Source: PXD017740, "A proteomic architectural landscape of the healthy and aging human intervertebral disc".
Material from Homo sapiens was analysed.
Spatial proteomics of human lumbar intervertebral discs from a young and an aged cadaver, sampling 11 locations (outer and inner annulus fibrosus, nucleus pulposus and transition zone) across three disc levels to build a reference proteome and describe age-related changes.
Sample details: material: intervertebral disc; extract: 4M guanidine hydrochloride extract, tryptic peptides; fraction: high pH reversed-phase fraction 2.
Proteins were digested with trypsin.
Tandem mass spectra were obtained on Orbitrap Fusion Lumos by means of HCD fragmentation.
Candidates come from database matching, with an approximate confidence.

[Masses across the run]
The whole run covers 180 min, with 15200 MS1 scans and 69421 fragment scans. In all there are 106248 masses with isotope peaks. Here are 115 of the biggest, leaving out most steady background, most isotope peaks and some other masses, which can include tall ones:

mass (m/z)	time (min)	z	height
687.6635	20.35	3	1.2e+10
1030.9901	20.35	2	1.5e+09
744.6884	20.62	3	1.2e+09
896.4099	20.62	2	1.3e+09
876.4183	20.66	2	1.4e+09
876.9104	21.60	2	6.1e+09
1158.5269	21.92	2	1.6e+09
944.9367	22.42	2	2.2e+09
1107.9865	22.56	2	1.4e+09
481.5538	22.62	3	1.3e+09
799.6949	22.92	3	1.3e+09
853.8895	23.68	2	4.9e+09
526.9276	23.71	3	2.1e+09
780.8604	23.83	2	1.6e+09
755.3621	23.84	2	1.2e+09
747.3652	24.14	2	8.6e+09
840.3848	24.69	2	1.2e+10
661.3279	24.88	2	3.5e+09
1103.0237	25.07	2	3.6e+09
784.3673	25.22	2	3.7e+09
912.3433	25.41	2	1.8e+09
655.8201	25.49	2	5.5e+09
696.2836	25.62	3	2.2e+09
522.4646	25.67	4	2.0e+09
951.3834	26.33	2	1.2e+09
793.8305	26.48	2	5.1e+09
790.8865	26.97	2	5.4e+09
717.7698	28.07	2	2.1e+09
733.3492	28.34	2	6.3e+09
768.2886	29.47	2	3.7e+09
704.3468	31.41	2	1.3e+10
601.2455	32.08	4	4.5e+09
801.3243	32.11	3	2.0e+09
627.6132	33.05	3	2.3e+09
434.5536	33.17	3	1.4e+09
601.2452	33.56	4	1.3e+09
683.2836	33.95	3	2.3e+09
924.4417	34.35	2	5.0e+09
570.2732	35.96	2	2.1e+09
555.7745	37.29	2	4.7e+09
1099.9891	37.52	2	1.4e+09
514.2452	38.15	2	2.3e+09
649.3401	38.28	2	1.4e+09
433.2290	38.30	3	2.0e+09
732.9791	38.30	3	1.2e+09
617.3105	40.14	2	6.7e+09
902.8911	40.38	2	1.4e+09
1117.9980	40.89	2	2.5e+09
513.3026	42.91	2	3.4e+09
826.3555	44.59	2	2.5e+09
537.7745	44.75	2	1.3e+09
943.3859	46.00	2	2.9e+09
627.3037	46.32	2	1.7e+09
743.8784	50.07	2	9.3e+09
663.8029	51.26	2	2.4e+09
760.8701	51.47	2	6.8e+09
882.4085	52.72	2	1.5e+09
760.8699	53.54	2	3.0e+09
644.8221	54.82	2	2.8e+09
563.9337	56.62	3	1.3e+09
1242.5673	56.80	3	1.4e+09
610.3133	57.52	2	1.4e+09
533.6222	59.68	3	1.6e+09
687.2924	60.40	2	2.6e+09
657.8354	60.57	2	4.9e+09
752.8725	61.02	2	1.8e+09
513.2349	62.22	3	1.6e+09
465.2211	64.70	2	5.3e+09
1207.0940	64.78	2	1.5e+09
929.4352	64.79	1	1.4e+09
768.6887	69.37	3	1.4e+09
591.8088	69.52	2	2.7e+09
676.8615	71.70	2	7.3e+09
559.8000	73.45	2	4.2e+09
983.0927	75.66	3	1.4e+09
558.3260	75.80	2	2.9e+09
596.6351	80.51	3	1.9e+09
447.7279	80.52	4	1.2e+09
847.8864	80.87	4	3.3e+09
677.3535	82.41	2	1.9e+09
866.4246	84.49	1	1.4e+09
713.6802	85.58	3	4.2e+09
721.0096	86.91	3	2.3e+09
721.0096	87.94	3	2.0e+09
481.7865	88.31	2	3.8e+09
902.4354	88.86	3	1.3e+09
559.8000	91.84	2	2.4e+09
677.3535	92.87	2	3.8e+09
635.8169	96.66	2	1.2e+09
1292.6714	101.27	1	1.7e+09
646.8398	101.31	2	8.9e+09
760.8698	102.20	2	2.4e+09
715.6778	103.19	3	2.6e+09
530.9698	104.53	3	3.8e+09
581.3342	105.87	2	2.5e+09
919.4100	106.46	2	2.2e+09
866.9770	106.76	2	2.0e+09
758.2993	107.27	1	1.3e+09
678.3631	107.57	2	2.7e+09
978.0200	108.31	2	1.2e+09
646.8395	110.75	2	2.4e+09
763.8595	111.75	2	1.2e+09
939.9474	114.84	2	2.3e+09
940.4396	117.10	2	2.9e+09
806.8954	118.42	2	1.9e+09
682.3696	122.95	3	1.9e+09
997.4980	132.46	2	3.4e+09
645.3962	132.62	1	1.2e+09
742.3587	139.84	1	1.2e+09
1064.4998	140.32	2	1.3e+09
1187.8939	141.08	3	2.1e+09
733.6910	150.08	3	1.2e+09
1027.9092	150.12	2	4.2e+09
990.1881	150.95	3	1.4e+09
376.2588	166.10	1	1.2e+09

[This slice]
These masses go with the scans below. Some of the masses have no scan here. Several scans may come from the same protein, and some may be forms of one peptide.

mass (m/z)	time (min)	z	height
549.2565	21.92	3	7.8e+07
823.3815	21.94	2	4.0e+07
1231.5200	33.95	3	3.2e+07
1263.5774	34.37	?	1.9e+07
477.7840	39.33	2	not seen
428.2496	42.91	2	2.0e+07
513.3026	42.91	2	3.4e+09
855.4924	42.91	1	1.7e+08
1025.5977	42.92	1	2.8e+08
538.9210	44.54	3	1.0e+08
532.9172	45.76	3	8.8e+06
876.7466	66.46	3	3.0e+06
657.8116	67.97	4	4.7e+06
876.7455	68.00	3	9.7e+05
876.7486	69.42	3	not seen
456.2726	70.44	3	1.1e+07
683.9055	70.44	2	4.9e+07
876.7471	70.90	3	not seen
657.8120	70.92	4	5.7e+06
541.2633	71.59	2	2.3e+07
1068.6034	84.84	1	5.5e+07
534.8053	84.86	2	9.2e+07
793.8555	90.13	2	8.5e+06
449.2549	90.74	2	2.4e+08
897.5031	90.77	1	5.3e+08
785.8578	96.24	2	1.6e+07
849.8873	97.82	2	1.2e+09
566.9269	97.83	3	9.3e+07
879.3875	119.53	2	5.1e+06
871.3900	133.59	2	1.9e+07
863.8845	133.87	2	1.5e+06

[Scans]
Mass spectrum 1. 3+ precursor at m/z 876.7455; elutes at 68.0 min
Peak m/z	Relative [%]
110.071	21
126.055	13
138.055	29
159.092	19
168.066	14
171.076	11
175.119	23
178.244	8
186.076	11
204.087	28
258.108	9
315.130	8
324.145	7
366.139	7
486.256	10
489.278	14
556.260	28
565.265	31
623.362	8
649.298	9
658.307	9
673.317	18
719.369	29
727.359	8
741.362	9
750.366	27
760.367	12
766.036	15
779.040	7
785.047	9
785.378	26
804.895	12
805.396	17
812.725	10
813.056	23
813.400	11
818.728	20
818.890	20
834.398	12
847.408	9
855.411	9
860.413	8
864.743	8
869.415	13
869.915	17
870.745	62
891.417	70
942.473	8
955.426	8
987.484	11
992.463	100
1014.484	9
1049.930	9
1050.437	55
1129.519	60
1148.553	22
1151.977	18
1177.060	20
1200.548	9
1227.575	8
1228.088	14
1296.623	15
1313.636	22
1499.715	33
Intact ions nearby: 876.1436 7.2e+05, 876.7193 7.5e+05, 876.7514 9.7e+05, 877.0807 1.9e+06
Annotated peaks: [(175.12, "y1 +R"), (489.28, "y4 +SQV"), (719.37, "y6 +TE"), (834.40, "y7 +D"), (891.42, "y8 +G"), (992.46, "y9 +T"), (658.31, "y11^2+ +WH"), (942.47, "y16^2+"), (1148.55, "y20^2+"), (1177.06, "y21^2+ +G"), (785.05, "y21^3+"), (818.73, "y22^3+ +T"), (1014.48, "b10"), (1129.52, "b11 +N(deam)"), (565.27, "b11^2+"), (1200.55, "b12 +A"), (1313.64, "b13 +L"), (1499.72, "b14 +W"), (750.37, "b14^2+"), (818.89, "b15^2+ +H"), (869.42, "b16^2+ +T"), (955.43, "b18^2+ +GD"), (1227.58, "b23^2+"), (649.30, "y11-18^2+"), (258.11, "b3-18"), (315.13, "b4-18"), (556.26, "b11-18^2+"), (1296.62, "b13-17"), (741.36, "b14-18^2+"), (860.41, "b16-18^2+"), (870.75, "prec-18^3+"), (324.15, "internal WH"), (110.07, "Imm-H"), (159.09, "Imm-W"), (869.92, "b16^2+ isotope"), (1228.09, "b23^2+ isotope")]
ID: SSTGPGEQ(deam)LRN(deam)ALWHTGDTESQVR
Conf.: fairly confident
Protein: Cartilage oligomeric matrix protein (COMP, P49747)

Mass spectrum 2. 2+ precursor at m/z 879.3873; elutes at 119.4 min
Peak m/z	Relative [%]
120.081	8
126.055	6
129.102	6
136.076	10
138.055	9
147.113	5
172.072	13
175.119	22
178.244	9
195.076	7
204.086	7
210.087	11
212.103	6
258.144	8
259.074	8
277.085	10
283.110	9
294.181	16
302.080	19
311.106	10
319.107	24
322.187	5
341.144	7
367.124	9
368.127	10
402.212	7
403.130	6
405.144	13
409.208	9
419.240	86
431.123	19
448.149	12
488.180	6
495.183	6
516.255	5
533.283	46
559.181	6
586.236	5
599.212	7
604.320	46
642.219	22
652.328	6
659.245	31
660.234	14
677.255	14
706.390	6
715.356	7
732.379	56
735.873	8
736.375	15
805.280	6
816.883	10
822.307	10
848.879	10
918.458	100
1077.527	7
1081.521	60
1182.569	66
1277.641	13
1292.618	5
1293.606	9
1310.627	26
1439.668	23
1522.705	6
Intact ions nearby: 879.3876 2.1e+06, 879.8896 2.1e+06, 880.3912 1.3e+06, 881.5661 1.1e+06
Annotated peaks: [(175.12, "y1 +R"), (322.19, "y2 +F"), (419.24, "y3 +P"), (533.28, "y4 +N"), (604.32, "y5 +A"), (732.38, "y6 +Q"), (918.46, "y7 +W"), (1081.52, "y8 +Y"), (1182.57, "y9 +T"), (1310.63, "y10 +Q"), (1439.67, "y11 +E"), (172.07, "b1 +(carb)-Q"), (319.11, "b2 +M(ox)"), (448.15, "b3 +E"), (677.26, "b5 +QT"), (402.21, "y3-17"), (516.26, "y4-17"), (715.36, "y6-17"), (1292.62, "y10-18"), (1293.61, "y10-17"), (1522.71, "y12-64"), (302.08, "b2-17"), (431.12, "b3-17"), (559.18, "b4-17"), (659.25, "b5-18"), (660.23, "b5-17"), (822.31, "b6-18"), (212.10, "internal NP"), (259.07, "internal M(ox)E-18"), (277.09, "internal M(ox)E"), (405.14, "internal M(ox)EQ"), (120.08, "Imm-F"), (136.08, "Imm-Y")]
ID: (carb)-QM(ox)EQTYWQANPFR
Conf.: fairly confident
Protein: Cartilage oligomeric matrix protein (COMP, P49747)

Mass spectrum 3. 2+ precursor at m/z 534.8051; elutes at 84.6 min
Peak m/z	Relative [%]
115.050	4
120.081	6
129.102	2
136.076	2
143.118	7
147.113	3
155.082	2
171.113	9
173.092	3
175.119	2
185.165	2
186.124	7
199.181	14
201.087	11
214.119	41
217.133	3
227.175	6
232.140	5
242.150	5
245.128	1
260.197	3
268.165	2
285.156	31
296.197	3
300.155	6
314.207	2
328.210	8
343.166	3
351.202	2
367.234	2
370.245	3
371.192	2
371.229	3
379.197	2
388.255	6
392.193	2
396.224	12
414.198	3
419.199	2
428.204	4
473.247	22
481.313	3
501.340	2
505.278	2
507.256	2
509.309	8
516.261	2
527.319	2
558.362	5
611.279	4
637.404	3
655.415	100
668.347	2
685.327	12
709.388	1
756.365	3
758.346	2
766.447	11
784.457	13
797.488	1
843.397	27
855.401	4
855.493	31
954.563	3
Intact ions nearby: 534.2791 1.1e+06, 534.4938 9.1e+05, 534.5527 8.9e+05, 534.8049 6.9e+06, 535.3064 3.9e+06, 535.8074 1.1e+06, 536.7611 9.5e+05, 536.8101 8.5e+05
Annotated peaks: [(147.11, "y1 +K"), (260.20, "y2 +L"), (388.26, "y3 +Q"), (501.34, "y4 +I"), (558.36, "y5 +G"), (655.42, "y6 +P"), (328.21, "y6^2+"), (784.46, "y7 +E"), (855.49, "y8 +A"), (954.56, "y9 +V"), (115.05, "b1 +(carb)-A"), (214.12, "b2 +V"), (285.16, "b3 +A"), (414.20, "b4 +E"), (129.10, "y1-18"), (370.25, "y3-18"), (371.23, "y3-17"), (766.45, "y7-18"), (186.12, "a2"), (143.12, "internal VA-28"), (155.08, "internal PG"), (171.11, "internal VA"), (173.09, "internal AE-28"), (201.09, "internal AE"), (242.15, "internal IQ"), (268.17, "internal PGI"), (300.16, "internal VAE"), (396.22, "internal PGIQ"), (509.31, "internal PGIQL")]
ID: (carb)-AVAEPGIQLK
Conf.: fairly confident
Protein: Cartilage oligomeric matrix protein (COMP, P49747) (or a close relative)

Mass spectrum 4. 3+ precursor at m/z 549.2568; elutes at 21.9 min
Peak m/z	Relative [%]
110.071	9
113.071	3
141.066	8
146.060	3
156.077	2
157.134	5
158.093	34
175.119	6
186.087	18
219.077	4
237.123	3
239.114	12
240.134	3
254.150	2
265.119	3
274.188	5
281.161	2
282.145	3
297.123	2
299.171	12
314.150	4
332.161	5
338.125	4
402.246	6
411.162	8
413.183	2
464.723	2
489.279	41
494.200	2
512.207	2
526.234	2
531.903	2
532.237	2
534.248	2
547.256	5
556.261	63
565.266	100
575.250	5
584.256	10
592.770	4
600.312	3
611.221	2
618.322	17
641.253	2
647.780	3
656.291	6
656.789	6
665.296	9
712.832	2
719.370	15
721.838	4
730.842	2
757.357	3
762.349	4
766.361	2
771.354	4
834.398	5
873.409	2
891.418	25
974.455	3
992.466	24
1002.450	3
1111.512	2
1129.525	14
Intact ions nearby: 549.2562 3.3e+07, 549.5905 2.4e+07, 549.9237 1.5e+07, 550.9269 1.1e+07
Against scan 1, the neutral mass is about 982.47 Da lighter. The peaks in common include that scan's y1, y4, y6, y7, y8 and y9.
Annotated peaks: [(175.12, "y1 +R"), (274.19, "y2 +V"), (402.25, "y3 +Q"), (489.28, "y4 +S"), (618.32, "y5 +E"), (719.37, "y6 +T"), (834.40, "y7 +D"), (891.42, "y8 +G"), (992.47, "y9 +T"), (1129.53, "y10 +H"), (565.27, "y10^2+"), (730.84, "y12^2+ +LW(diox)"), (766.36, "y13^2+ +A"), (186.09, "b2 +NA"), (299.17, "b3 +L"), (600.31, "y5-18"), (873.41, "y8-18"), (974.46, "y9-18"), (1111.51, "y10-18"), (556.26, "y10-18^2+"), (665.30, "y11-18^2+"), (721.84, "y12-18^2+"), (757.36, "y13-18^2+"), (281.16, "b3-18"), (282.15, "b3-17"), (158.09, "a2"), (239.11, "internal HT"), (332.16, "internal LW(diox)"), (411.16, "internal HTGD"), (110.07, "Imm-H")]
ID: NALW(diox)HTGDTESQVR
Conf.: fairly confident
Protein: Cartilage oligomeric matrix protein (COMP, P49747)

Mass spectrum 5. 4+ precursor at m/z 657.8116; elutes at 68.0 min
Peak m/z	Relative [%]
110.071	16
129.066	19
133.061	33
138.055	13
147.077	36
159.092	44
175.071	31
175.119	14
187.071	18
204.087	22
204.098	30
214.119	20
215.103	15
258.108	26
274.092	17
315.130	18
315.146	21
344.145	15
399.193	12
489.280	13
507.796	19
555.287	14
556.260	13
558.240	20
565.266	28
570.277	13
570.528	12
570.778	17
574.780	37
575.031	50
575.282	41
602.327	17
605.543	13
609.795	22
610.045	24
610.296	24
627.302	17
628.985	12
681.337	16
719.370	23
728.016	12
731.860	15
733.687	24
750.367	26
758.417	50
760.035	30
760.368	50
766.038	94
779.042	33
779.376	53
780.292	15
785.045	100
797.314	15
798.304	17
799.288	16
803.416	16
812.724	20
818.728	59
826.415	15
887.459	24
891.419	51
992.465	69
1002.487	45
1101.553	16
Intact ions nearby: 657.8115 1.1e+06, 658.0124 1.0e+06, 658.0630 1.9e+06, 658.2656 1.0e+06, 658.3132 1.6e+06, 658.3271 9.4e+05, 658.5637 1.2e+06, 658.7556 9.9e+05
The same neutral mass as scan 1, at another charge and at about the same time. The peaks in common include that scan's b14^2+, y1, y4, y6, y8, y9, y21^3+ and y22^3+.
Annotated peaks: [(175.12, "y1 +R"), (489.28, "y4 +SQV"), (719.37, "y6 +TE"), (891.42, "y8 +GD"), (992.47, "y9 +T"), (733.69, "y19^3+"), (766.04, "y20^3+ +P"), (785.05, "y21^3+ +G"), (818.73, "y22^3+ +T"), (175.07, "b2 +SS"), (565.27, "b11^2+"), (750.37, "b14^2+ +ALW"), (258.11, "b3-18"), (315.13, "b4-18"), (556.26, "b11-18^2+"), (147.08, "a2"), (110.07, "Imm-H"), (159.09, "Imm-W")]
ID: SSTGPGEQ(deam)LRN(deam)ALWHTGDTESQVR
Conf.: tentative
Other candidates: SSTGPGEQLR(cit)N(deam)ALWHTGDTESQVR (doubtful); SSTGPGEQ(deam)LR(cit)NALWHTGDTESQVR (doubtful)
Protein: Cartilage oligomeric matrix protein (COMP, P49747), if the peptide is right

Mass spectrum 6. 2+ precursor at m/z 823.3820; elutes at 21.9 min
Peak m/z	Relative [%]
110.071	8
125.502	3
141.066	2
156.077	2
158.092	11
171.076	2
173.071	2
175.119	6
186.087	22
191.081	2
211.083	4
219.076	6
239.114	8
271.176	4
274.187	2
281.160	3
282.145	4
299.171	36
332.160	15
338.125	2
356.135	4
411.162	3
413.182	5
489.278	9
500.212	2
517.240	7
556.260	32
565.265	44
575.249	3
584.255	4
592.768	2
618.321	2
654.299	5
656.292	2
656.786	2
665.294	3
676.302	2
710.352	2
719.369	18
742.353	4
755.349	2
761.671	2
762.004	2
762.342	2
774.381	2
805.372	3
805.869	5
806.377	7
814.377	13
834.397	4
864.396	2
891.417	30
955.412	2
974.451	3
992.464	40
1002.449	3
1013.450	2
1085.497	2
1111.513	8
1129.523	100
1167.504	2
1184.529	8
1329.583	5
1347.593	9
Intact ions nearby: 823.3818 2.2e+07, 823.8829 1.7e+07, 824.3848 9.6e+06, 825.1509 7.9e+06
Same neutral mass as scan 4, in a different charge state and at about the same time. Shared peaks include that scan's y4, y5, y6, y7, y8, y9, y10 and y10^2+.
Annotated peaks: [(175.12, "y1 +R"), (274.19, "y2 +V"), (489.28, "y4 +SQ"), (618.32, "y5 +E"), (719.37, "y6 +T"), (834.40, "y7 +D"), (891.42, "y8 +G"), (992.46, "y9 +T"), (1129.52, "y10 +H"), (565.27, "y10^2+"), (1347.59, "y11 +W(diox)"), (186.09, "b2 +NA"), (299.17, "b3 +L"), (517.24, "b4 +W(diox)"), (654.30, "b5 +H"), (755.35, "b6 +T"), (974.45, "y9-18"), (1111.51, "y10-18"), (556.26, "y10-18^2+"), (1329.58, "y11-18"), (665.29, "y11-18^2+"), (281.16, "b3-18"), (282.15, "b3-17"), (500.21, "b4-17"), (158.09, "a2"), (271.18, "a3"), (814.38, "prec-18^2+"), (239.11, "internal HT"), (332.16, "internal LW(diox)"), (356.14, "internal W(diox)H"), (411.16, "internal HTGD"), (110.07, "Imm-H")]
ID: NALW(diox)HTGDTESQVR
Conf.: fairly confident
Protein: Cartilage oligomeric matrix protein (COMP, P49747)

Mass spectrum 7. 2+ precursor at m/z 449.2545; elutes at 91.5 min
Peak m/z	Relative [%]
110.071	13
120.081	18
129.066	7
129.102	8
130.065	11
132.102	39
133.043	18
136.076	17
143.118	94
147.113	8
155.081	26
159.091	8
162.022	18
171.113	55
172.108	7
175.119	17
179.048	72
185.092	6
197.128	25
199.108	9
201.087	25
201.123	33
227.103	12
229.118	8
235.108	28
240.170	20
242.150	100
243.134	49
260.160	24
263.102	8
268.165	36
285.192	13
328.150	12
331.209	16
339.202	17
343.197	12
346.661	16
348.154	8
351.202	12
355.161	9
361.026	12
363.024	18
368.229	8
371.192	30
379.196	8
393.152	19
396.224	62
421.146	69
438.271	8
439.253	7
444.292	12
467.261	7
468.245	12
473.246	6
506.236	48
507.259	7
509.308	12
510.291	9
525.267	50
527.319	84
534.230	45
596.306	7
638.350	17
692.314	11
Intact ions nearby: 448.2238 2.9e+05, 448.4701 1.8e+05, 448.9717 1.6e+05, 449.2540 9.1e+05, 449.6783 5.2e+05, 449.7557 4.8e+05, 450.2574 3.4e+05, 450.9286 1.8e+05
Annotated peaks: [(132.10, "y1 +L"), (260.16, "y2 +Q"), (527.32, "y5 +PGI"), (171.11, "b2 +AV"), (242.15, "b3 +A"), (371.19, "b4 +E"), (468.25, "b5 +P"), (525.27, "b6 +G"), (638.35, "b7 +I"), (243.13, "y2-17"), (510.29, "y5-17"), (507.26, "b6-18"), (143.12, "a2"), (343.20, "a4"), (268.17, "internal PGI"), (355.16, "internal AEPG"), (396.22, "internal PGIQ")]
ID: AVAEPGIQL
Conf.: confident
Protein: Cartilage oligomeric matrix protein (COMP, P49747) (or a close relative)

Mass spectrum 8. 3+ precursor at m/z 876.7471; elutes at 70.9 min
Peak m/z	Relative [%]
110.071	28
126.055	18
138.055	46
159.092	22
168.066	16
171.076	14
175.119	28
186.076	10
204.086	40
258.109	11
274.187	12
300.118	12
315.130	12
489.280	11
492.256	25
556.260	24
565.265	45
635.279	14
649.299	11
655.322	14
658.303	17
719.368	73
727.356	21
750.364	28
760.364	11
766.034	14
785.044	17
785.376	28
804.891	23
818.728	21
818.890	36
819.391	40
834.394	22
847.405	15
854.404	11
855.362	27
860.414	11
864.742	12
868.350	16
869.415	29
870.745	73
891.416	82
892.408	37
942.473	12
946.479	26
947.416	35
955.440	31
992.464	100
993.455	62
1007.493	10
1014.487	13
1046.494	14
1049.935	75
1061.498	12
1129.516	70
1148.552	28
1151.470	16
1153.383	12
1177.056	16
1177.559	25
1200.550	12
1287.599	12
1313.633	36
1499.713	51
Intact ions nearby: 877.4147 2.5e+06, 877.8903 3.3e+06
Same precursor as scan 1, but 3 min later. Shared peaks include that scan's y8, y9, y11^2+, y16^2+, y20^2+, y21^2+, y21^3+ and y22^3+.
Annotated peaks: [(175.12, "y1 +R"), (274.19, "y2 +V"), (489.28, "y4 +SQ"), (719.37, "y6 +TE"), (834.39, "y7 +D"), (891.42, "y8 +G"), (992.46, "y9 +T"), (658.30, "y11^2+ +WH"), (942.47, "y16^2+"), (1148.55, "y20^2+"), (1177.06, "y21^2+ +G"), (785.04, "y21^3+"), (818.73, "y22^3+ +T"), (1014.49, "b10"), (1129.52, "b11 +N(deam)"), (565.27, "b11^2+"), (1200.55, "b12 +A"), (1313.63, "b13 +L"), (1499.71, "b14 +W"), (750.36, "b14^2+"), (818.89, "b15^2+ +H"), (869.42, "b16^2+ +T"), (955.44, "b18^2+ +GD"), (649.30, "y11-18^2+"), (258.11, "b3-18"), (315.13, "b4-18"), (556.26, "b11-18^2+"), (860.41, "b16-18^2+"), (870.75, "prec-18^3+"), (110.07, "Imm-H"), (159.09, "Imm-W"), (785.38, "y21^3+ isotope"), (819.39, "b15^2+ isotope"), (1177.56, "y21^2+ isotope")]
ID: SSTGPGEQ(deam)LRN(deam)ALWHTGDTESQVR
Conf.: fairly confident
Protein: Cartilage oligomeric matrix protein (COMP, P49747)

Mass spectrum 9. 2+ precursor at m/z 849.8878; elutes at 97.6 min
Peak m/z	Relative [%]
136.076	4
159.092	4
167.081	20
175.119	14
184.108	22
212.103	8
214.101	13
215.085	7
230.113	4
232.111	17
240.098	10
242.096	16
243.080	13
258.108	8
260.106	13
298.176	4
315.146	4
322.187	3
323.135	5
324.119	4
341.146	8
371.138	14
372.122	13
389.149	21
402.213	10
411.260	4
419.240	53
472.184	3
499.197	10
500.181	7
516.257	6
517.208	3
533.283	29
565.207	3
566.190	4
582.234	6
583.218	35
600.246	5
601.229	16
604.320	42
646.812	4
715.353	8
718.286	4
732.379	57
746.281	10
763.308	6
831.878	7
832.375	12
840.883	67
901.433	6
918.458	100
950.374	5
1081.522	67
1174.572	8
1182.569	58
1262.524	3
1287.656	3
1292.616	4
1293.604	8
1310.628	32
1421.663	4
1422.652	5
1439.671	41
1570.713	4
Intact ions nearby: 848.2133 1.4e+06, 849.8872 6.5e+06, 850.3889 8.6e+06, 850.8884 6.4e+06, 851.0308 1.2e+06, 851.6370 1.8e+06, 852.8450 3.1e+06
Relative to scan 2, this peptide measures about 59.00 Da lighter. The peaks in common include scan 2's y4, y5, y6, y7, y8, y9, y10 and y11. Moved by the same mass: scan 2's b2 to 260.11, b3 to 389.15.
Annotated peaks: [(175.12, "y1 +R"), (322.19, "y2 +F"), (419.24, "y3 +P"), (533.28, "y4 +N"), (604.32, "y5 +A"), (732.38, "y6 +Q"), (918.46, "y7 +W"), (1081.52, "y8 +Y"), (1182.57, "y9 +T"), (1310.63, "y10 +Q"), (1439.67, "y11 +E"), (1570.71, "y12 +M"), (260.11, "b2 +QM"), (389.15, "b3 +E"), (517.21, "b4 +Q"), (402.21, "y3-17"), (516.26, "y4-17"), (715.35, "y6-17"), (901.43, "y7-17"), (1292.62, "y10-18"), (1293.60, "y10-17"), (646.81, "y10-18^2+"), (1421.66, "y11-18"), (1422.65, "y11-17"), (242.10, "b2-18"), (243.08, "b2-17"), (371.14, "b3-18"), (372.12, "b3-17"), (499.20, "b4-18"), (500.18, "b4-17"), (600.25, "b5-18"), (601.23, "b5-17"), (763.31, "b6-18"), (950.37, "b7-17"), (1262.52, "b10-18"), (232.11, "a2"), (840.88, "prec-18^2+"), (184.11, "internal NP-28"), (212.10, "internal NP"), (230.11, "internal QT"), (240.10, "internal EQ-18"), (258.11, "internal EQ"), (315.15, "internal WQ"), (136.08, "Imm-Y"), (159.09, "Imm-W")]
ID: QMEQTYWQANPFR
Conf.: confident
Protein: Cartilage oligomeric matrix protein (COMP, P49747)

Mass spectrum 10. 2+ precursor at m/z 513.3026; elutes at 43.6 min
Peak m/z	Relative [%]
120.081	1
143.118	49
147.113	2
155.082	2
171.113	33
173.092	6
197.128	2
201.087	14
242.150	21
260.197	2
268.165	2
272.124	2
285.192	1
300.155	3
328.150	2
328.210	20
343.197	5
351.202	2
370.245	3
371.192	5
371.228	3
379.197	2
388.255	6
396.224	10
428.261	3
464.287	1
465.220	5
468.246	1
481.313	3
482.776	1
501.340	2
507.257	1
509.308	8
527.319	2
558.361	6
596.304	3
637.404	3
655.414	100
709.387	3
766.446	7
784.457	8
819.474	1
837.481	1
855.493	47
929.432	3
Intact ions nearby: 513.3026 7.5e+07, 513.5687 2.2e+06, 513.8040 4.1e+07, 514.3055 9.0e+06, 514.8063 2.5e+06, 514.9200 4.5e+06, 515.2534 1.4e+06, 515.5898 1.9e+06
Against scan 3, the neutral mass is about 43.01 Da lighter. Shared peaks include scan 3's y2, y3, y4, y5, y6, y6^2+, y7 and y8. Moved by the same mass: scan 3's b2 to 171.11, b3 to 242.15, b4 to 371.19.
Annotated peaks: [(147.11, "y1 +K"), (260.20, "y2 +L"), (388.26, "y3 +Q"), (501.34, "y4 +I"), (558.36, "y5 +G"), (655.41, "y6 +P"), (328.21, "y6^2+"), (784.46, "y7 +E"), (855.49, "y8 +A"), (171.11, "b2 +AV"), (242.15, "b3 +A"), (371.19, "b4 +E"), (468.25, "b5 +P"), (370.25, "y3-18"), (371.23, "y3-17"), (766.45, "y7-18"), (837.48, "y8-18"), (507.26, "b6-18"), (143.12, "a2"), (343.20, "a4"), (155.08, "internal PG"), (173.09, "internal AE-28"), (201.09, "internal AE"), (268.17, "internal PGI"), (300.16, "internal VAE"), (396.22, "internal PGIQ"), (509.31, "internal PGIQL")]
ID: AVAEPGIQLK
Conf.: confident
Protein: Cartilage oligomeric matrix protein (COMP, P49747) (or a close relative)

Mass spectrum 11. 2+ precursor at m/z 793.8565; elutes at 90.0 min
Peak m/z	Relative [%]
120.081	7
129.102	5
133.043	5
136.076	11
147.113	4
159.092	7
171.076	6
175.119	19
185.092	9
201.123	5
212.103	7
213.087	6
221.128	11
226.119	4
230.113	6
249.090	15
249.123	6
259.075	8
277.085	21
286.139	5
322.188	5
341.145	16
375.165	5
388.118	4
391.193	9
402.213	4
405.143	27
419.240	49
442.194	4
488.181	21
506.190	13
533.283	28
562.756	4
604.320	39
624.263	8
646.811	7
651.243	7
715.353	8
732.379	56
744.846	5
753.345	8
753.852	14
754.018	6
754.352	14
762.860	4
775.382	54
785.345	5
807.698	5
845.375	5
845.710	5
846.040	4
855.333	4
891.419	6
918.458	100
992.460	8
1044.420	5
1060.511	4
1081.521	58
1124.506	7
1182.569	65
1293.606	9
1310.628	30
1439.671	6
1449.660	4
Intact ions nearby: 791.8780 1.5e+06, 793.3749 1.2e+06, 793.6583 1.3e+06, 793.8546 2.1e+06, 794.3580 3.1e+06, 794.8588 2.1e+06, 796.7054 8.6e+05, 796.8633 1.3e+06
Relative to scan 9, the neutral mass is about 112.06 Da lighter. Recurring here: scan 9's y4, y5, y6, y7, y8, y9, y10 and y11. Moved by the same mass: that scan's b3 to 277.09 (b2 here), b4 to 405.14 (b3 here).
Annotated peaks: [(175.12, "y1 +R"), (322.19, "y2 +F"), (419.24, "y3 +P"), (533.28, "y4 +N"), (604.32, "y5 +A"), (732.38, "y6 +Q"), (918.46, "y7 +W"), (1081.52, "y8 +Y"), (1182.57, "y9 +T"), (1310.63, "y10 +Q"), (1439.67, "y11 +E"), (277.09, "b2 +M(ox)E"), (405.14, "b3 +Q"), (506.19, "b4 +T"), (855.33, "b6 +YW"), (402.21, "y3-17"), (715.35, "y6-17"), (1293.61, "y10-17"), (646.81, "y10-18^2+"), (213.09, "b2-64"), (259.08, "b2-18"), (341.15, "b3-64"), (388.12, "b3-17"), (442.19, "b4-64"), (488.18, "b4-18"), (651.24, "b5-18"), (249.09, "a2"), (785.35, "prec-17^2+"), (212.10, "internal NP"), (230.11, "internal QT"), (120.08, "Imm-F"), (136.08, "Imm-Y"), (159.09, "Imm-W")]
ID: M(ox)EQTYWQANPFR
Conf.: confident
Protein: Cartilage oligomeric matrix protein (COMP, P49747)

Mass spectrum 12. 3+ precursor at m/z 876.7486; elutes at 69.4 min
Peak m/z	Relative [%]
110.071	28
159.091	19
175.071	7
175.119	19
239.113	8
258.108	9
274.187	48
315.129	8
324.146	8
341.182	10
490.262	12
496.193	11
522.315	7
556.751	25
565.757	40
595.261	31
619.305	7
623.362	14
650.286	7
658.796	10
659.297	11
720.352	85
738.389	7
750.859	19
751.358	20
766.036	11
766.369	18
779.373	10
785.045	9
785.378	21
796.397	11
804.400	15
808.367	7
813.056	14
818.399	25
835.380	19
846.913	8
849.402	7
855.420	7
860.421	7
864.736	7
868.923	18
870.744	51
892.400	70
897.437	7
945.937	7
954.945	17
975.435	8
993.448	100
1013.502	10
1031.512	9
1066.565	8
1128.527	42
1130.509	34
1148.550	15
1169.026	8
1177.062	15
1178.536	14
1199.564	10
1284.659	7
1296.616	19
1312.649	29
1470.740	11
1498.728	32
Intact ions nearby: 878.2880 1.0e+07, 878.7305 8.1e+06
The same precursor as scan 8. A modification may sit on another residue here, which would move the fragments between the two sites. Recurring here: scan 8's y1, y2, y20^2+, y21^2+ and y21^3+.
Annotated peaks: [(175.12, "y1 +R"), (274.19, "y2 +V"), (490.26, "y4 +SQ(deam)"), (619.31, "y5 +E"), (720.35, "y6 +T"), (835.38, "y7 +D"), (892.40, "y8 +G"), (993.45, "y9 +T"), (1130.51, "y10 +H"), (565.76, "y10^2+"), (658.80, "y11^2+ +W"), (750.86, "y13^2+ +AL"), (808.37, "y14^2+ +N(deam)"), (1148.55, "y20^2+"), (1177.06, "y21^2+ +G"), (785.05, "y21^3+"), (175.07, "b2 +SS"), (1013.50, "b10"), (1128.53, "b11 +N(deam)"), (1199.56, "b12 +A"), (1312.65, "b13 +L"), (1498.73, "b14 +W"), (818.40, "b15^2+ +H"), (868.92, "b16^2+ +T"), (897.44, "b17^2+ +G"), (954.95, "b18^2+ +D"), (975.44, "y9-18"), (556.75, "y10-18^2+"), (650.29, "y11-17^2+"), (258.11, "b3-18"), (315.13, "b4-18"), (945.94, "b18-18^2+"), (1169.03, "b22-18^2+"), (1284.66, "a13"), (1470.74, "a14"), (870.74, "prec-18^3+"), (239.11, "internal HT"), (324.15, "internal WH"), (110.07, "Imm-H"), (159.09, "Imm-W"), (659.30, "y11^2+ isotope"), (751.36, "y13^2+ isotope"), (785.38, "y21^3+ isotope")]
ID: SSTGPGEQLRN(deam)ALWHTGDTESQ(deam)VR
Conf.: confident
Protein: Cartilage oligomeric matrix protein (COMP, P49747)

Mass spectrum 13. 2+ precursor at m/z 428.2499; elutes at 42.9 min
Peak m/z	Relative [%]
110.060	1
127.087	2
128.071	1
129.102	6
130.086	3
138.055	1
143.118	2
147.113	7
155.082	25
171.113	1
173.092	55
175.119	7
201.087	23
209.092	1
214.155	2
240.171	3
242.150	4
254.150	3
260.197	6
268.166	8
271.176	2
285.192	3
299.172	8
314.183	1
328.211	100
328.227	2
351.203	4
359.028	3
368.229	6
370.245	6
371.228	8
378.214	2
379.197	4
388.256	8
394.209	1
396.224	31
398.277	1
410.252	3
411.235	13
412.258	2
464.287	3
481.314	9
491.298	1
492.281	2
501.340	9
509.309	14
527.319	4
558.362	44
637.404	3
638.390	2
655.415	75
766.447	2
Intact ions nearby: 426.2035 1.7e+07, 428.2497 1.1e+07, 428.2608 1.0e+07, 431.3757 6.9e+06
Compared with scan 10, this peptide measures about 170.11 Da lighter. The two peak together, so the shorter may have broken off the longer in the ion source. Recurring here: scan 10's y1, y2, y3, y4, y5, y6 and y6^2+. Shifted by that mass: scan 10's b4 to 201.09 (b2 here).
Annotated peaks: [(147.11, "y1 +K"), (260.20, "y2 +L"), (388.26, "y3 +Q"), (501.34, "y4 +I"), (558.36, "y5 +G"), (655.42, "y6 +P"), (328.21, "y6^2+"), (201.09, "b2 +AE"), (129.10, "y1-18"), (130.09, "y1-17"), (370.25, "y3-18"), (371.23, "y3-17"), (638.39, "y6-17"), (766.45, "y7-18"), (173.09, "a2"), (127.09, "internal PG-28"), (143.12, "internal GI-28"), (155.08, "internal PG"), (171.11, "internal GI"), (214.16, "internal IQ-28"), (242.15, "internal IQ"), (268.17, "internal PGI"), (299.17, "internal GIQ"), (396.22, "internal PGIQ"), (412.26, "internal GIQL"), (509.31, "internal PGIQL")]
ID: AEPGIQLK
Conf.: confident
Protein: Cartilage oligomeric matrix protein (COMP, P49747) (or a close relative)

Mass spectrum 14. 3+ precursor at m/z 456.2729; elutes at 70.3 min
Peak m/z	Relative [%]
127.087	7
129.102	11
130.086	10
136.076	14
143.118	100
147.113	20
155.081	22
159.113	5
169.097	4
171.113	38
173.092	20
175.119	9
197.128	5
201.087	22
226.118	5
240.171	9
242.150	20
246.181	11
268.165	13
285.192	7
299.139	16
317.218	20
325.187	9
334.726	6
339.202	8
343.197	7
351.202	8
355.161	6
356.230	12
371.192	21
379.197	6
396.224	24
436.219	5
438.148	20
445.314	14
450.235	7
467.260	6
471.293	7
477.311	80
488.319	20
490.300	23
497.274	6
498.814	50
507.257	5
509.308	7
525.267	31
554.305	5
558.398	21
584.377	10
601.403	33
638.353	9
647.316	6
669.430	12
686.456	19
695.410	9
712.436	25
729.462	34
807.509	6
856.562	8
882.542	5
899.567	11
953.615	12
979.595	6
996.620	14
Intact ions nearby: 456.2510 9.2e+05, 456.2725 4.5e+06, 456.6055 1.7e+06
Against scan 10, the neutral mass is about 341.21 Da heavier. Recurring here: that scan's b2, b3, b4 and y1. Moved by the same mass, divided by the ion's charge: scan 10's y2 to 601.40 (y5 here), y3 to 729.46 (y6 here), y5 to 899.57 (y8 here), y6 to 996.62 (y9 here), y6^2+ to 498.81 (y9^2+ here).
Annotated peaks: [(147.11, "y1 +K"), (246.18, "y2 +V"), (317.22, "y3 +A"), (159.11, "y3^2+"), (488.32, "y4 +K(carb)"), (601.40, "y5 +L"), (729.46, "y6 +Q"), (899.57, "y8 +GI"), (996.62, "y9 +P"), (498.81, "y9^2+"), (171.11, "b2 +AV"), (242.15, "b3 +A"), (371.19, "b4 +E"), (525.27, "b6 +PG"), (638.35, "b7 +I"), (129.10, "y1-18"), (130.09, "y1-17"), (471.29, "y4-17"), (584.38, "y5-17"), (712.44, "y6-17"), (882.54, "y8-17"), (979.60, "y9-17"), (490.30, "y9-17^2+"), (450.24, "b5-18"), (507.26, "b6-18"), (143.12, "a2"), (343.20, "a4"), (497.27, "a6"), (127.09, "internal PG-28"), (155.08, "internal PG"), (173.09, "internal AE-28"), (201.09, "internal AE"), (268.17, "internal PGI"), (285.19, "internal LK(carb)"), (355.16, "internal AEPG"), (356.23, "internal LK(carb)A"), (396.22, "internal PGIQ"), (509.31, "internal PGIQL")]
ID: AVAEPGIQLK(carb)AVK
Conf.: fairly confident
Protein: Cartilage oligomeric matrix protein (COMP, P49747) (or a close relative)

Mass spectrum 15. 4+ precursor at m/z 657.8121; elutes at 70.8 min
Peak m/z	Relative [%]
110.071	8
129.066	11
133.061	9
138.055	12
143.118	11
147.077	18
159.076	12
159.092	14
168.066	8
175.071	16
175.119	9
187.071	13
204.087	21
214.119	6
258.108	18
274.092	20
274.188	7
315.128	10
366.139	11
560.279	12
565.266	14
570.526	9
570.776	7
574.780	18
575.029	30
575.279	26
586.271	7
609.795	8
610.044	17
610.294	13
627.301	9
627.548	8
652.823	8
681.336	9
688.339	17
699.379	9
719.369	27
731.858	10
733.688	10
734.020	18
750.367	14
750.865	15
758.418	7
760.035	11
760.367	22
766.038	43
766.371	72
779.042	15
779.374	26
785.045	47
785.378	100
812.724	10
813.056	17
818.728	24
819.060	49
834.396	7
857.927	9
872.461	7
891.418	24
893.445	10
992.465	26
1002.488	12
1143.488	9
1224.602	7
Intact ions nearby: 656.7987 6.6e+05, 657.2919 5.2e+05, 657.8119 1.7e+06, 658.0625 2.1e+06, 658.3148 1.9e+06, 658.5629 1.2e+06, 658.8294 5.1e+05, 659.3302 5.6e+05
Same neutral mass as scan 8, in a different charge state and at about the same time. The peaks in common include that scan's y1, y2, y6, y7, y8, y9, y21^3+ and y22^3+.
Annotated peaks: [(175.12, "y1 +R"), (274.19, "y2 +V"), (719.37, "y6"), (834.40, "y7 +D"), (891.42, "y8 +G"), (992.47, "y9 +T"), (733.69, "y19^3+"), (766.04, "y20^3+ +P"), (785.05, "y21^3+ +G"), (818.73, "y22^3+ +T"), (175.07, "b2 +SS"), (565.27, "b11^2+"), (750.37, "b14^2+ +ALW"), (258.11, "b3-18"), (315.13, "b4-18"), (147.08, "a2"), (110.07, "Imm-H"), (159.09, "Imm-W"), (734.02, "y19^3+ isotope"), (750.87, "b14^2+ isotope"), (766.37, "y20^3+ isotope"), (785.38, "y21^3+ isotope"), (819.06, "y22^3+ isotope")]
ID: SSTGPGEQ(deam)LRN(deam)ALWHTGDTESQVR
Conf.: leaning
Other candidates: SSTGPGEQLR(cit)N(deam)ALWHTGDTESQVR (doubtful)
Protein: Cartilage oligomeric matrix protein (COMP, P49747), if the peptide is right

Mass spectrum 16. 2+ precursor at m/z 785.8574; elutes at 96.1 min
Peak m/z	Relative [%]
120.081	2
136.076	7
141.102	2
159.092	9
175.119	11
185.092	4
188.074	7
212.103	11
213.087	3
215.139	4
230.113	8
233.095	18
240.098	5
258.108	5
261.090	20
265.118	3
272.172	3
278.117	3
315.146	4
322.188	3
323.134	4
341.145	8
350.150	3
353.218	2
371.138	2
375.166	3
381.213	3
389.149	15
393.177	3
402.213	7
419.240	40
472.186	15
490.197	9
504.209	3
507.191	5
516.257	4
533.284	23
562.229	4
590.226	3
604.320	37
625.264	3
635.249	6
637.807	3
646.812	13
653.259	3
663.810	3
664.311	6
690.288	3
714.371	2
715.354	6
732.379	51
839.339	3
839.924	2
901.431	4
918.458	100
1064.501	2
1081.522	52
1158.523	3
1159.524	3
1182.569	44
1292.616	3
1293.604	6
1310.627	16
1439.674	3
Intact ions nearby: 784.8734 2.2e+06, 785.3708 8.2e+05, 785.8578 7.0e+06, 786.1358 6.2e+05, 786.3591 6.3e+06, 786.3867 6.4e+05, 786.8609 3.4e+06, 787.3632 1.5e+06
Relative to scan 11, the neutral mass is about 16.00 Da lighter. Recurring here: scan 11's y4, y5, y6, y7, y8, y9, y10 and y11. Moved by the same mass: that scan's b2 to 261.09, b3 to 389.15, b4 to 490.20, b6 to 839.34.
Annotated peaks: [(175.12, "y1 +R"), (322.19, "y2 +F"), (419.24, "y3 +P"), (533.28, "y4 +N"), (604.32, "y5 +A"), (732.38, "y6 +Q"), (918.46, "y7 +W"), (1081.52, "y8 +Y"), (1182.57, "y9 +T"), (1310.63, "y10 +Q"), (1439.67, "y11 +E"), (261.09, "b2 +ME"), (389.15, "b3 +Q"), (490.20, "b4 +T"), (653.26, "b5 +Y"), (839.34, "b6 +W"), (402.21, "y3-17"), (516.26, "y4-17"), (715.35, "y6-17"), (901.43, "y7-17"), (1064.50, "y8-17"), (1292.62, "y10-18"), (1293.60, "y10-17"), (646.81, "y10-18^2+"), (371.14, "b3-18"), (472.19, "b4-18"), (635.25, "b5-18"), (233.10, "a2"), (625.26, "a5"), (212.10, "internal NP"), (230.11, "internal QT"), (240.10, "internal EQ-18"), (258.11, "internal EQ"), (265.12, "internal TY"), (315.15, "internal WQ"), (350.15, "internal YW"), (375.17, "internal QTY-18"), (393.18, "internal QTY"), (120.08, "Imm-F"), (136.08, "Imm-Y"), (159.09, "Imm-W")]
ID: MEQTYWQANPFR
Conf.: confident
Protein: Cartilage oligomeric matrix protein (COMP, P49747)

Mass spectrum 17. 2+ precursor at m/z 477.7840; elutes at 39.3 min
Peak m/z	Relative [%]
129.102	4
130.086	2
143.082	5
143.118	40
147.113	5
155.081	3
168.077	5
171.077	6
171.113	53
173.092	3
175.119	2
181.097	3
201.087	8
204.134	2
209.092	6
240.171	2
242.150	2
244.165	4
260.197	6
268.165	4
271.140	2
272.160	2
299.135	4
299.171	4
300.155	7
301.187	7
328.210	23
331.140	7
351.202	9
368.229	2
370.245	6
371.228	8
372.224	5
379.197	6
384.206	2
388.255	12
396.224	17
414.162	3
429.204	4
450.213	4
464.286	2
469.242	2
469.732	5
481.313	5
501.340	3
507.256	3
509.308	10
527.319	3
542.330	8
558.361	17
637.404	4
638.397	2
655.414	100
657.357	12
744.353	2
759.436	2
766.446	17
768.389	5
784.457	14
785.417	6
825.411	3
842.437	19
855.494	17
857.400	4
Relative to scan 10, the neutral mass is about 71.04 Da lighter. Recurring here: that scan's y2, y3, y4, y5, y6, y6^2+, y7 and y8. Moved by the same mass: that scan's b3 to 171.11 (b2 here), b4 to 300.16 (b3 here).
Annotated peaks: [(147.11, "y1 +K"), (260.20, "y2 +L"), (388.26, "y3 +Q"), (501.34, "y4 +I"), (558.36, "y5 +G"), (655.41, "y6 +P"), (328.21, "y6^2+"), (784.46, "y7 +E"), (855.49, "y8 +A"), (171.11, "b2 +VA"), (300.16, "b3 +E"), (129.10, "y1-18"), (130.09, "y1-17"), (370.25, "y3-18"), (371.23, "y3-17"), (766.45, "y7-18"), (379.20, "b4-18"), (143.12, "a2"), (272.16, "a3"), (155.08, "internal PG"), (173.09, "internal AE-28"), (201.09, "internal AE"), (242.15, "internal IQ"), (268.17, "internal PGI"), (299.17, "internal GIQ"), (396.22, "internal PGIQ"), (509.31, "internal PGIQL")]
ID: VAEPGIQLK
Conf.: confident
Protein: Cartilage oligomeric matrix protein (COMP, P49747) (or a close relative)

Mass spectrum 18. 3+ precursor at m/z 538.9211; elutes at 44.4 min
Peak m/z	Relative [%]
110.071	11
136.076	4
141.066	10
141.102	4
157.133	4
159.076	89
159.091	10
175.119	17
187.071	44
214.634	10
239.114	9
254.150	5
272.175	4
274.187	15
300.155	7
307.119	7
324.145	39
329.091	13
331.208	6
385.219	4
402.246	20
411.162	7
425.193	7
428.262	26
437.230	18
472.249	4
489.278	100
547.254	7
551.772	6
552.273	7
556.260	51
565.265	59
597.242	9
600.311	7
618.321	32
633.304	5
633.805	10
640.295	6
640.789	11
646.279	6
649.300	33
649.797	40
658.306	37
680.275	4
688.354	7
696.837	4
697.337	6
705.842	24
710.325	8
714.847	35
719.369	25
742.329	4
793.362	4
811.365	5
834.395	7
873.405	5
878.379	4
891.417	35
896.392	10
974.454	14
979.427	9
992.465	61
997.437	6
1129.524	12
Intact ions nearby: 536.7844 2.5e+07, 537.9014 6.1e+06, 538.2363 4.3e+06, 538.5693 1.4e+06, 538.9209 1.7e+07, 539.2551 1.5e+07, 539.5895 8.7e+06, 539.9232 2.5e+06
Compared with scan 1, this peptide measures about 1013.47 Da lighter. The peaks in common include that scan's y1, y4, y6, y7, y8, y9 and y11^2+. Moved by the same mass: that scan's b12 to 187.07 (b2 here), b13 to 300.16 (b3 here).
Annotated peaks: [(175.12, "y1 +R"), (274.19, "y2 +V"), (402.25, "y3 +Q"), (489.28, "y4 +S"), (618.32, "y5 +E"), (719.37, "y6 +T"), (834.40, "y7 +D"), (891.42, "y8 +G"), (992.47, "y9 +T"), (1129.52, "y10 +H"), (565.27, "y10^2+"), (658.31, "y11^2+ +W"), (714.85, "y12^2+ +L"), (187.07, "b2 +N(deam)A"), (300.16, "b3 +L"), (896.39, "b8"), (997.44, "b9 +T"), (385.22, "y3-17"), (472.25, "y4-17"), (600.31, "y5-18"), (873.41, "y8-18"), (974.45, "y9-18"), (556.26, "y10-18^2+"), (649.30, "y11-18^2+"), (649.80, "y11-17^2+"), (705.84, "y12-18^2+"), (878.38, "b8-18"), (979.43, "b9-18"), (159.08, "a2"), (239.11, "internal HT"), (324.15, "internal WH"), (411.16, "internal HTGD"), (425.19, "internal WHT"), (437.23, "internal LWH"), (110.07, "Imm-H"), (159.09, "Imm-W")]
ID: N(deam)ALWHTGDTESQVR
Conf.: confident
Protein: Cartilage oligomeric matrix protein (COMP, P49747)

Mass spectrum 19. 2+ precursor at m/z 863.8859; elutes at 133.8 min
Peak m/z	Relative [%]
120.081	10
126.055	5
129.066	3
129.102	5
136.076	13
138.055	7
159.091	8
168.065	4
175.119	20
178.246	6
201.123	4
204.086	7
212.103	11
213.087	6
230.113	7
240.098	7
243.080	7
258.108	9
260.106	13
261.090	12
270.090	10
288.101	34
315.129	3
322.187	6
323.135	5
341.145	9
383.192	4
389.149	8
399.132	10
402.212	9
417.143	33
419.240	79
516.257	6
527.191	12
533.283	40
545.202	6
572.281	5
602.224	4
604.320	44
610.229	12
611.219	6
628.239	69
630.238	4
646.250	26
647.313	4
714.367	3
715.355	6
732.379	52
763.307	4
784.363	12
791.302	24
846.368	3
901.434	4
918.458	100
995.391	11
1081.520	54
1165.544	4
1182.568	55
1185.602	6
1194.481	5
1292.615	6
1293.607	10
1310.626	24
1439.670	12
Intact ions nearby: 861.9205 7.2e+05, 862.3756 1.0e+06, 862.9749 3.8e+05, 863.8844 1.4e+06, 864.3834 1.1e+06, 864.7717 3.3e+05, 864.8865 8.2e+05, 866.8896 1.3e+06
Against scan 9, the neutral mass is about 28.00 Da heavier. Recurring here: that scan's y4, y5, y6, y7, y8, y9, y10 and y11. Moved by the same mass: that scan's b2 to 288.10, b3 to 417.14, b4 to 545.20.
Annotated peaks: [(175.12, "y1 +R"), (322.19, "y2 +F"), (419.24, "y3 +P"), (533.28, "y4 +N"), (604.32, "y5 +A"), (732.38, "y6 +Q"), (918.46, "y7 +W"), (1081.52, "y8 +Y"), (1182.57, "y9 +T"), (1310.63, "y10 +Q"), (1439.67, "y11 +E"), (288.10, "b2 +(fo)-QM"), (417.14, "b3 +E"), (545.20, "b4 +Q"), (646.25, "b5 +T"), (995.39, "b7 +YW"), (1194.48, "b9 +QA"), (402.21, "y3-17"), (516.26, "y4-17"), (715.36, "y6-17"), (901.43, "y7-17"), (1165.54, "y9-17"), (1292.62, "y10-18"), (1293.61, "y10-17"), (270.09, "b2-18"), (399.13, "b3-18"), (527.19, "b4-18"), (628.24, "b5-18"), (791.30, "b6-18"), (129.07, "a1"), (260.11, "a2"), (389.15, "a3"), (212.10, "internal NP"), (230.11, "internal QT"), (240.10, "internal EQ-18"), (243.08, "internal ME-18"), (258.11, "internal EQ"), (261.09, "internal ME"), (120.08, "Imm-F"), (136.08, "Imm-Y"), (159.09, "Imm-W")]
ID: (fo)-QMEQTYWQANPFR
Conf.: fairly confident
Protein: Cartilage oligomeric matrix protein (COMP, P49747)

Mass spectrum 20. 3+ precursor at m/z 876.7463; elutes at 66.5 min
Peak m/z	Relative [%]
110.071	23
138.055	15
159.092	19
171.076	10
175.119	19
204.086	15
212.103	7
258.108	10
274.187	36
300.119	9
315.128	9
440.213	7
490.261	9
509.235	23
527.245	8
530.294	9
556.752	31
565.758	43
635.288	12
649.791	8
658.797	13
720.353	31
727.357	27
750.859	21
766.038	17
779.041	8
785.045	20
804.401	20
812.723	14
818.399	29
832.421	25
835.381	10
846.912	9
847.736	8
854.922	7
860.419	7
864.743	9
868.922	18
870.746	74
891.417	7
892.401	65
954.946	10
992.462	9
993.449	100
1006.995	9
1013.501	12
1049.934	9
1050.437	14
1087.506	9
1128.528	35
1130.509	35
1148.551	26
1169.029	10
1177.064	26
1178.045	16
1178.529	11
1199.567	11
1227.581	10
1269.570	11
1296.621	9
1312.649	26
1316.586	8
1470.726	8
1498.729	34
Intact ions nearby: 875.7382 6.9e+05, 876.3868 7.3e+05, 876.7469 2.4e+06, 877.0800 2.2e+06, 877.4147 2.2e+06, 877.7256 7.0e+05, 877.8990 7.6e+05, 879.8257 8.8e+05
The same precursor as scan 8, but 4 min earlier. A modification may sit on another residue here, which would move the fragments between the two sites. Recurring here: scan 8's y1, y2, y20^2+, y21^2+ and y21^3+.
Annotated peaks: [(175.12, "y1 +R"), (274.19, "y2 +V"), (490.26, "y4 +SQ(deam)"), (720.35, "y6 +TE"), (835.38, "y7 +D"), (892.40, "y8 +G"), (993.45, "y9 +T"), (1130.51, "y10 +H"), (565.76, "y10^2+"), (1316.59, "y11 +W"), (658.80, "y11^2+"), (750.86, "y13^2+ +AL"), (1007.00, "y17^2+"), (1148.55, "y20^2+ +PGE"), (1177.06, "y21^2+ +G"), (785.05, "y21^3+"), (847.74, "y23^3+ +ST"), (1013.50, "b10"), (1128.53, "b11 +N(deam)"), (1199.57, "b12 +A"), (1312.65, "b13 +L"), (1498.73, "b14 +W"), (818.40, "b15^2+ +H"), (868.92, "b16^2+ +T"), (954.95, "b18^2+ +GD"), (556.75, "y10-18^2+"), (649.79, "y11-18^2+"), (258.11, "b3-18"), (315.13, "b4-18"), (1169.03, "b22-18^2+"), (1470.73, "a14"), (870.75, "prec-18^3+"), (212.10, "internal GPG"), (110.07, "Imm-H"), (159.09, "Imm-W")]
ID: SSTGPGEQLRN(deam)ALWHTGDTESQ(deam)VR
Conf.: confident
Protein: Cartilage oligomeric matrix protein (COMP, P49747)

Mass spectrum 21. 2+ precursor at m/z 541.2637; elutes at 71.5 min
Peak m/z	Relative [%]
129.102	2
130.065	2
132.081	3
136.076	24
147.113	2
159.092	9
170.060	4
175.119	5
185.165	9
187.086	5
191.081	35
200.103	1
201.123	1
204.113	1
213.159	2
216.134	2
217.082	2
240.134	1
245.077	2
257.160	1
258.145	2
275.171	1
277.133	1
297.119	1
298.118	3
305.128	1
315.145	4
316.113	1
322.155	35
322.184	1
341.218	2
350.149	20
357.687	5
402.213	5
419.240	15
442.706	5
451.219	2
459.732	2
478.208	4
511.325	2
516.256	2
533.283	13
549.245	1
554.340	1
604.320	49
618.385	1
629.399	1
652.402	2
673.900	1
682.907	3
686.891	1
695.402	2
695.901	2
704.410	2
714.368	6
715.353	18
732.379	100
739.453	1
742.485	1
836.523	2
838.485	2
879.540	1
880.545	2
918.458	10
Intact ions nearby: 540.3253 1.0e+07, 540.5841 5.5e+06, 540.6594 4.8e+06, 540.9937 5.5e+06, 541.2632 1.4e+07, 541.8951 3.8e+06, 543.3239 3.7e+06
Compared with scan 16, this peptide measures about 489.19 Da lighter. The peaks in common include scan 16's y1, y2, y3, y4, y5, y6 and y7. Moved by the same mass: scan 16's b6 to 350.15 (b2 here).
Annotated peaks: [(175.12, "y1 +R"), (322.18, "y2 +F"), (419.24, "y3 +P"), (533.28, "y4 +N"), (604.32, "y5 +A"), (732.38, "y6 +Q"), (918.46, "y7 +W"), (459.73, "y7^2+"), (350.15, "b2 +YW"), (478.21, "b3 +Q"), (549.25, "b4 +A"), (402.21, "y3-17"), (516.26, "y4-17"), (715.35, "y6-17"), (451.22, "y7-17^2+"), (322.16, "a2"), (200.10, "internal QA"), (315.15, "internal WQ"), (136.08, "Imm-Y"), (159.09, "Imm-W")]
ID: YWQANPFR
Conf.: confident
Protein: Cartilage oligomeric matrix protein (COMP, P49747)

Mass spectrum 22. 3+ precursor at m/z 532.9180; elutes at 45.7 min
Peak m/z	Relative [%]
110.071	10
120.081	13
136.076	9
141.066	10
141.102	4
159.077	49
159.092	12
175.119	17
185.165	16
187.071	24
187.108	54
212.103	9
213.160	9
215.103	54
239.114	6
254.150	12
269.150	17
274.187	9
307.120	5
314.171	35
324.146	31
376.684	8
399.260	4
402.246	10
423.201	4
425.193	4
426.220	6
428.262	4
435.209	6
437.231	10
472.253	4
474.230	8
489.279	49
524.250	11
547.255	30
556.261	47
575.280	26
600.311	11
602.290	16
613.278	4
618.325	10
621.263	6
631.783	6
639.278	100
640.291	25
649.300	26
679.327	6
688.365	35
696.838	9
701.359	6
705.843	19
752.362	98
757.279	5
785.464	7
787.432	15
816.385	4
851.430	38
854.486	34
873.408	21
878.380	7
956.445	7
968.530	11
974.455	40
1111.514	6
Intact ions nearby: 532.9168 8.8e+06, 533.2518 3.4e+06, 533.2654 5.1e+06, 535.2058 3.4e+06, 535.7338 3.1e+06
Annotated peaks: [(175.12, "y1 +R"), (274.19, "y2 +V"), (402.25, "y3 +Q"), (489.28, "y4 +S"), (618.33, "y5 +E"), (878.38, "b8"), (472.25, "y4-17"), (600.31, "y5-18"), (701.36, "y6-18"), (816.39, "y7-18"), (873.41, "y8-18"), (974.46, "y9-18"), (1111.51, "y10-18"), (556.26, "y10-18^2+"), (649.30, "y11-18^2+"), (705.84, "y12-18^2+"), (141.07, "a2"), (254.15, "a3"), (425.19, "internal WHT"), (437.23, "internal LWH"), (110.07, "Imm-H"), (159.09, "Imm-W")]
ID: N(-nh3)ALWHTGDTESQVR
Conf.: doubtful
Protein: Cartilage oligomeric matrix protein (COMP, P49747), if the peptide is right

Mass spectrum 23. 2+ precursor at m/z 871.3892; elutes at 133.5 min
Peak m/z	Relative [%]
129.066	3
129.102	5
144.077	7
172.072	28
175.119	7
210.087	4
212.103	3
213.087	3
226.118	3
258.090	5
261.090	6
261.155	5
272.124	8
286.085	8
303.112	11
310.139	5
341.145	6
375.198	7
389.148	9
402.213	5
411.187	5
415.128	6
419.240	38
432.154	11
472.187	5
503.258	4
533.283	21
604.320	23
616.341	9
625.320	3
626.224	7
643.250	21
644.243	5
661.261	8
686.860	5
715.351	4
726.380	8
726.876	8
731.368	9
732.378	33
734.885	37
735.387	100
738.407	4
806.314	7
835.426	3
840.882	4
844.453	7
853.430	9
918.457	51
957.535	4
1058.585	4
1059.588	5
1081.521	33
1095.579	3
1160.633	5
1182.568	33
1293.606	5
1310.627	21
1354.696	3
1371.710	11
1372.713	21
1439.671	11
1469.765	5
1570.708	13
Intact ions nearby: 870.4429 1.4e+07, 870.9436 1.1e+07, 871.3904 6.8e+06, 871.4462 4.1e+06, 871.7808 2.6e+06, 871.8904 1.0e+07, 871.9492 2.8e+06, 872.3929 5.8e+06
Relative to scan 2, the neutral mass is about 16.00 Da lighter. The peaks in common include that scan's y4, y5, y6, y7, y8, y9, y10 and y11. Shifted by that mass: that scan's b2 to 303.11, b3 to 432.15, b5 to 661.26.
Annotated peaks: [(175.12, "y1 +R"), (419.24, "y3 +PF"), (533.28, "y4 +N"), (604.32, "y5 +A"), (732.38, "y6 +Q"), (918.46, "y7 +W"), (1081.52, "y8 +Y"), (1182.57, "y9 +T"), (1310.63, "y10 +Q"), (1439.67, "y11 +E"), (1570.71, "y12 +M"), (172.07, "b1 +(carb)-Q"), (303.11, "b2 +M"), (432.15, "b3 +E"), (661.26, "b5 +QT"), (402.21, "y3-17"), (715.35, "y6-17"), (1293.61, "y10-17"), (286.09, "b2-17"), (415.13, "b3-17"), (643.25, "b5-18"), (806.31, "b6-18"), (144.08, "a1"), (212.10, "internal NP"), (261.09, "internal ME"), (389.15, "internal MEQ")]
ID: (carb)-QMEQTYWQANPFR
Conf.: fairly confident
Protein: Cartilage oligomeric matrix protein (COMP, P49747)

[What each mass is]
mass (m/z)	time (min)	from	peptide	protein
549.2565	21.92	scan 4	NALW(diox)HTGDTESQVR	COMP
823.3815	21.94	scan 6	NALW(diox)HTGDTESQVR	COMP
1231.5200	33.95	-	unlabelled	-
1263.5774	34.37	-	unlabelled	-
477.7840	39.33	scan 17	VAEPGIQLK	COMP (or a close relative)
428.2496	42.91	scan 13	AEPGIQLK	COMP (or a close relative)
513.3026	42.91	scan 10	AVAEPGIQLK	COMP (or a close relative)
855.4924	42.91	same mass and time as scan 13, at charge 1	AEPGIQLK	COMP (or a close relative)
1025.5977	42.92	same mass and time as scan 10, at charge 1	AVAEPGIQLK	COMP (or a close relative)
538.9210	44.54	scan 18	N(deam)ALWHTGDTESQVR	COMP
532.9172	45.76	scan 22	N(-nh3)ALWHTGDTESQVR (only a guess)	COMP, if the peptide is right
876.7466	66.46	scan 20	SSTGPGEQLRN(deam)ALWHTGDTESQ(deam)VR	COMP
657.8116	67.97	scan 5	SSTGPGEQ(deam)LRN(deam)ALWHTGDTESQVR (uncertain)	COMP, if the peptide is right
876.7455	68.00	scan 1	SSTGPGEQ(deam)LRN(deam)ALWHTGDTESQVR	COMP
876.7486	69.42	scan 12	SSTGPGEQLRN(deam)ALWHTGDTESQ(deam)VR	COMP
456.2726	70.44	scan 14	AVAEPGIQLK(carb)AVK	COMP (or a close relative)
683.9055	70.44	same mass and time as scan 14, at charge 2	AVAEPGIQLK(carb)AVK	COMP (or a close relative)
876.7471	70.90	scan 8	SSTGPGEQ(deam)LRN(deam)ALWHTGDTESQVR	COMP
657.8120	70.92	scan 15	SSTGPGEQ(deam)LRN(deam)ALWHTGDTESQVR (uncertain)	COMP, if the peptide is right
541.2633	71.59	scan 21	YWQANPFR	COMP
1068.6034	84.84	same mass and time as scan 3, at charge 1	(carb)-AVAEPGIQLK	COMP (or a close relative)
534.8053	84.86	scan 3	(carb)-AVAEPGIQLK	COMP (or a close relative)
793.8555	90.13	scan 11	M(ox)EQTYWQANPFR	COMP
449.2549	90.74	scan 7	AVAEPGIQL	COMP (or a close relative)
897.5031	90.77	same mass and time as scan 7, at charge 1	AVAEPGIQL	COMP (or a close relative)
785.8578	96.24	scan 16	MEQTYWQANPFR	COMP
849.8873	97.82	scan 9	QMEQTYWQANPFR	COMP
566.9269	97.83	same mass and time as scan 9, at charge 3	QMEQTYWQANPFR	COMP
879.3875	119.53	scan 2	(carb)-QM(ox)EQTYWQANPFR	COMP
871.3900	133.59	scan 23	(carb)-QMEQTYWQANPFR	COMP
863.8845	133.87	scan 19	(fo)-QMEQTYWQANPFR	COMP

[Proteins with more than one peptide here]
- Scans 1, 2, 3, 4, 6, 7, 8, 9, 10, 11, 12, 13, 14, 16, 17, 18, 19, 20, 21 and 23: 10 peptides of Cartilage oligomeric matrix protein (COMP, P49747). These scans cover residues 616-665 of its 757 residues. 5 of the peptides could also come from a close relative. Scans 5, 15 and 22 may belong here too.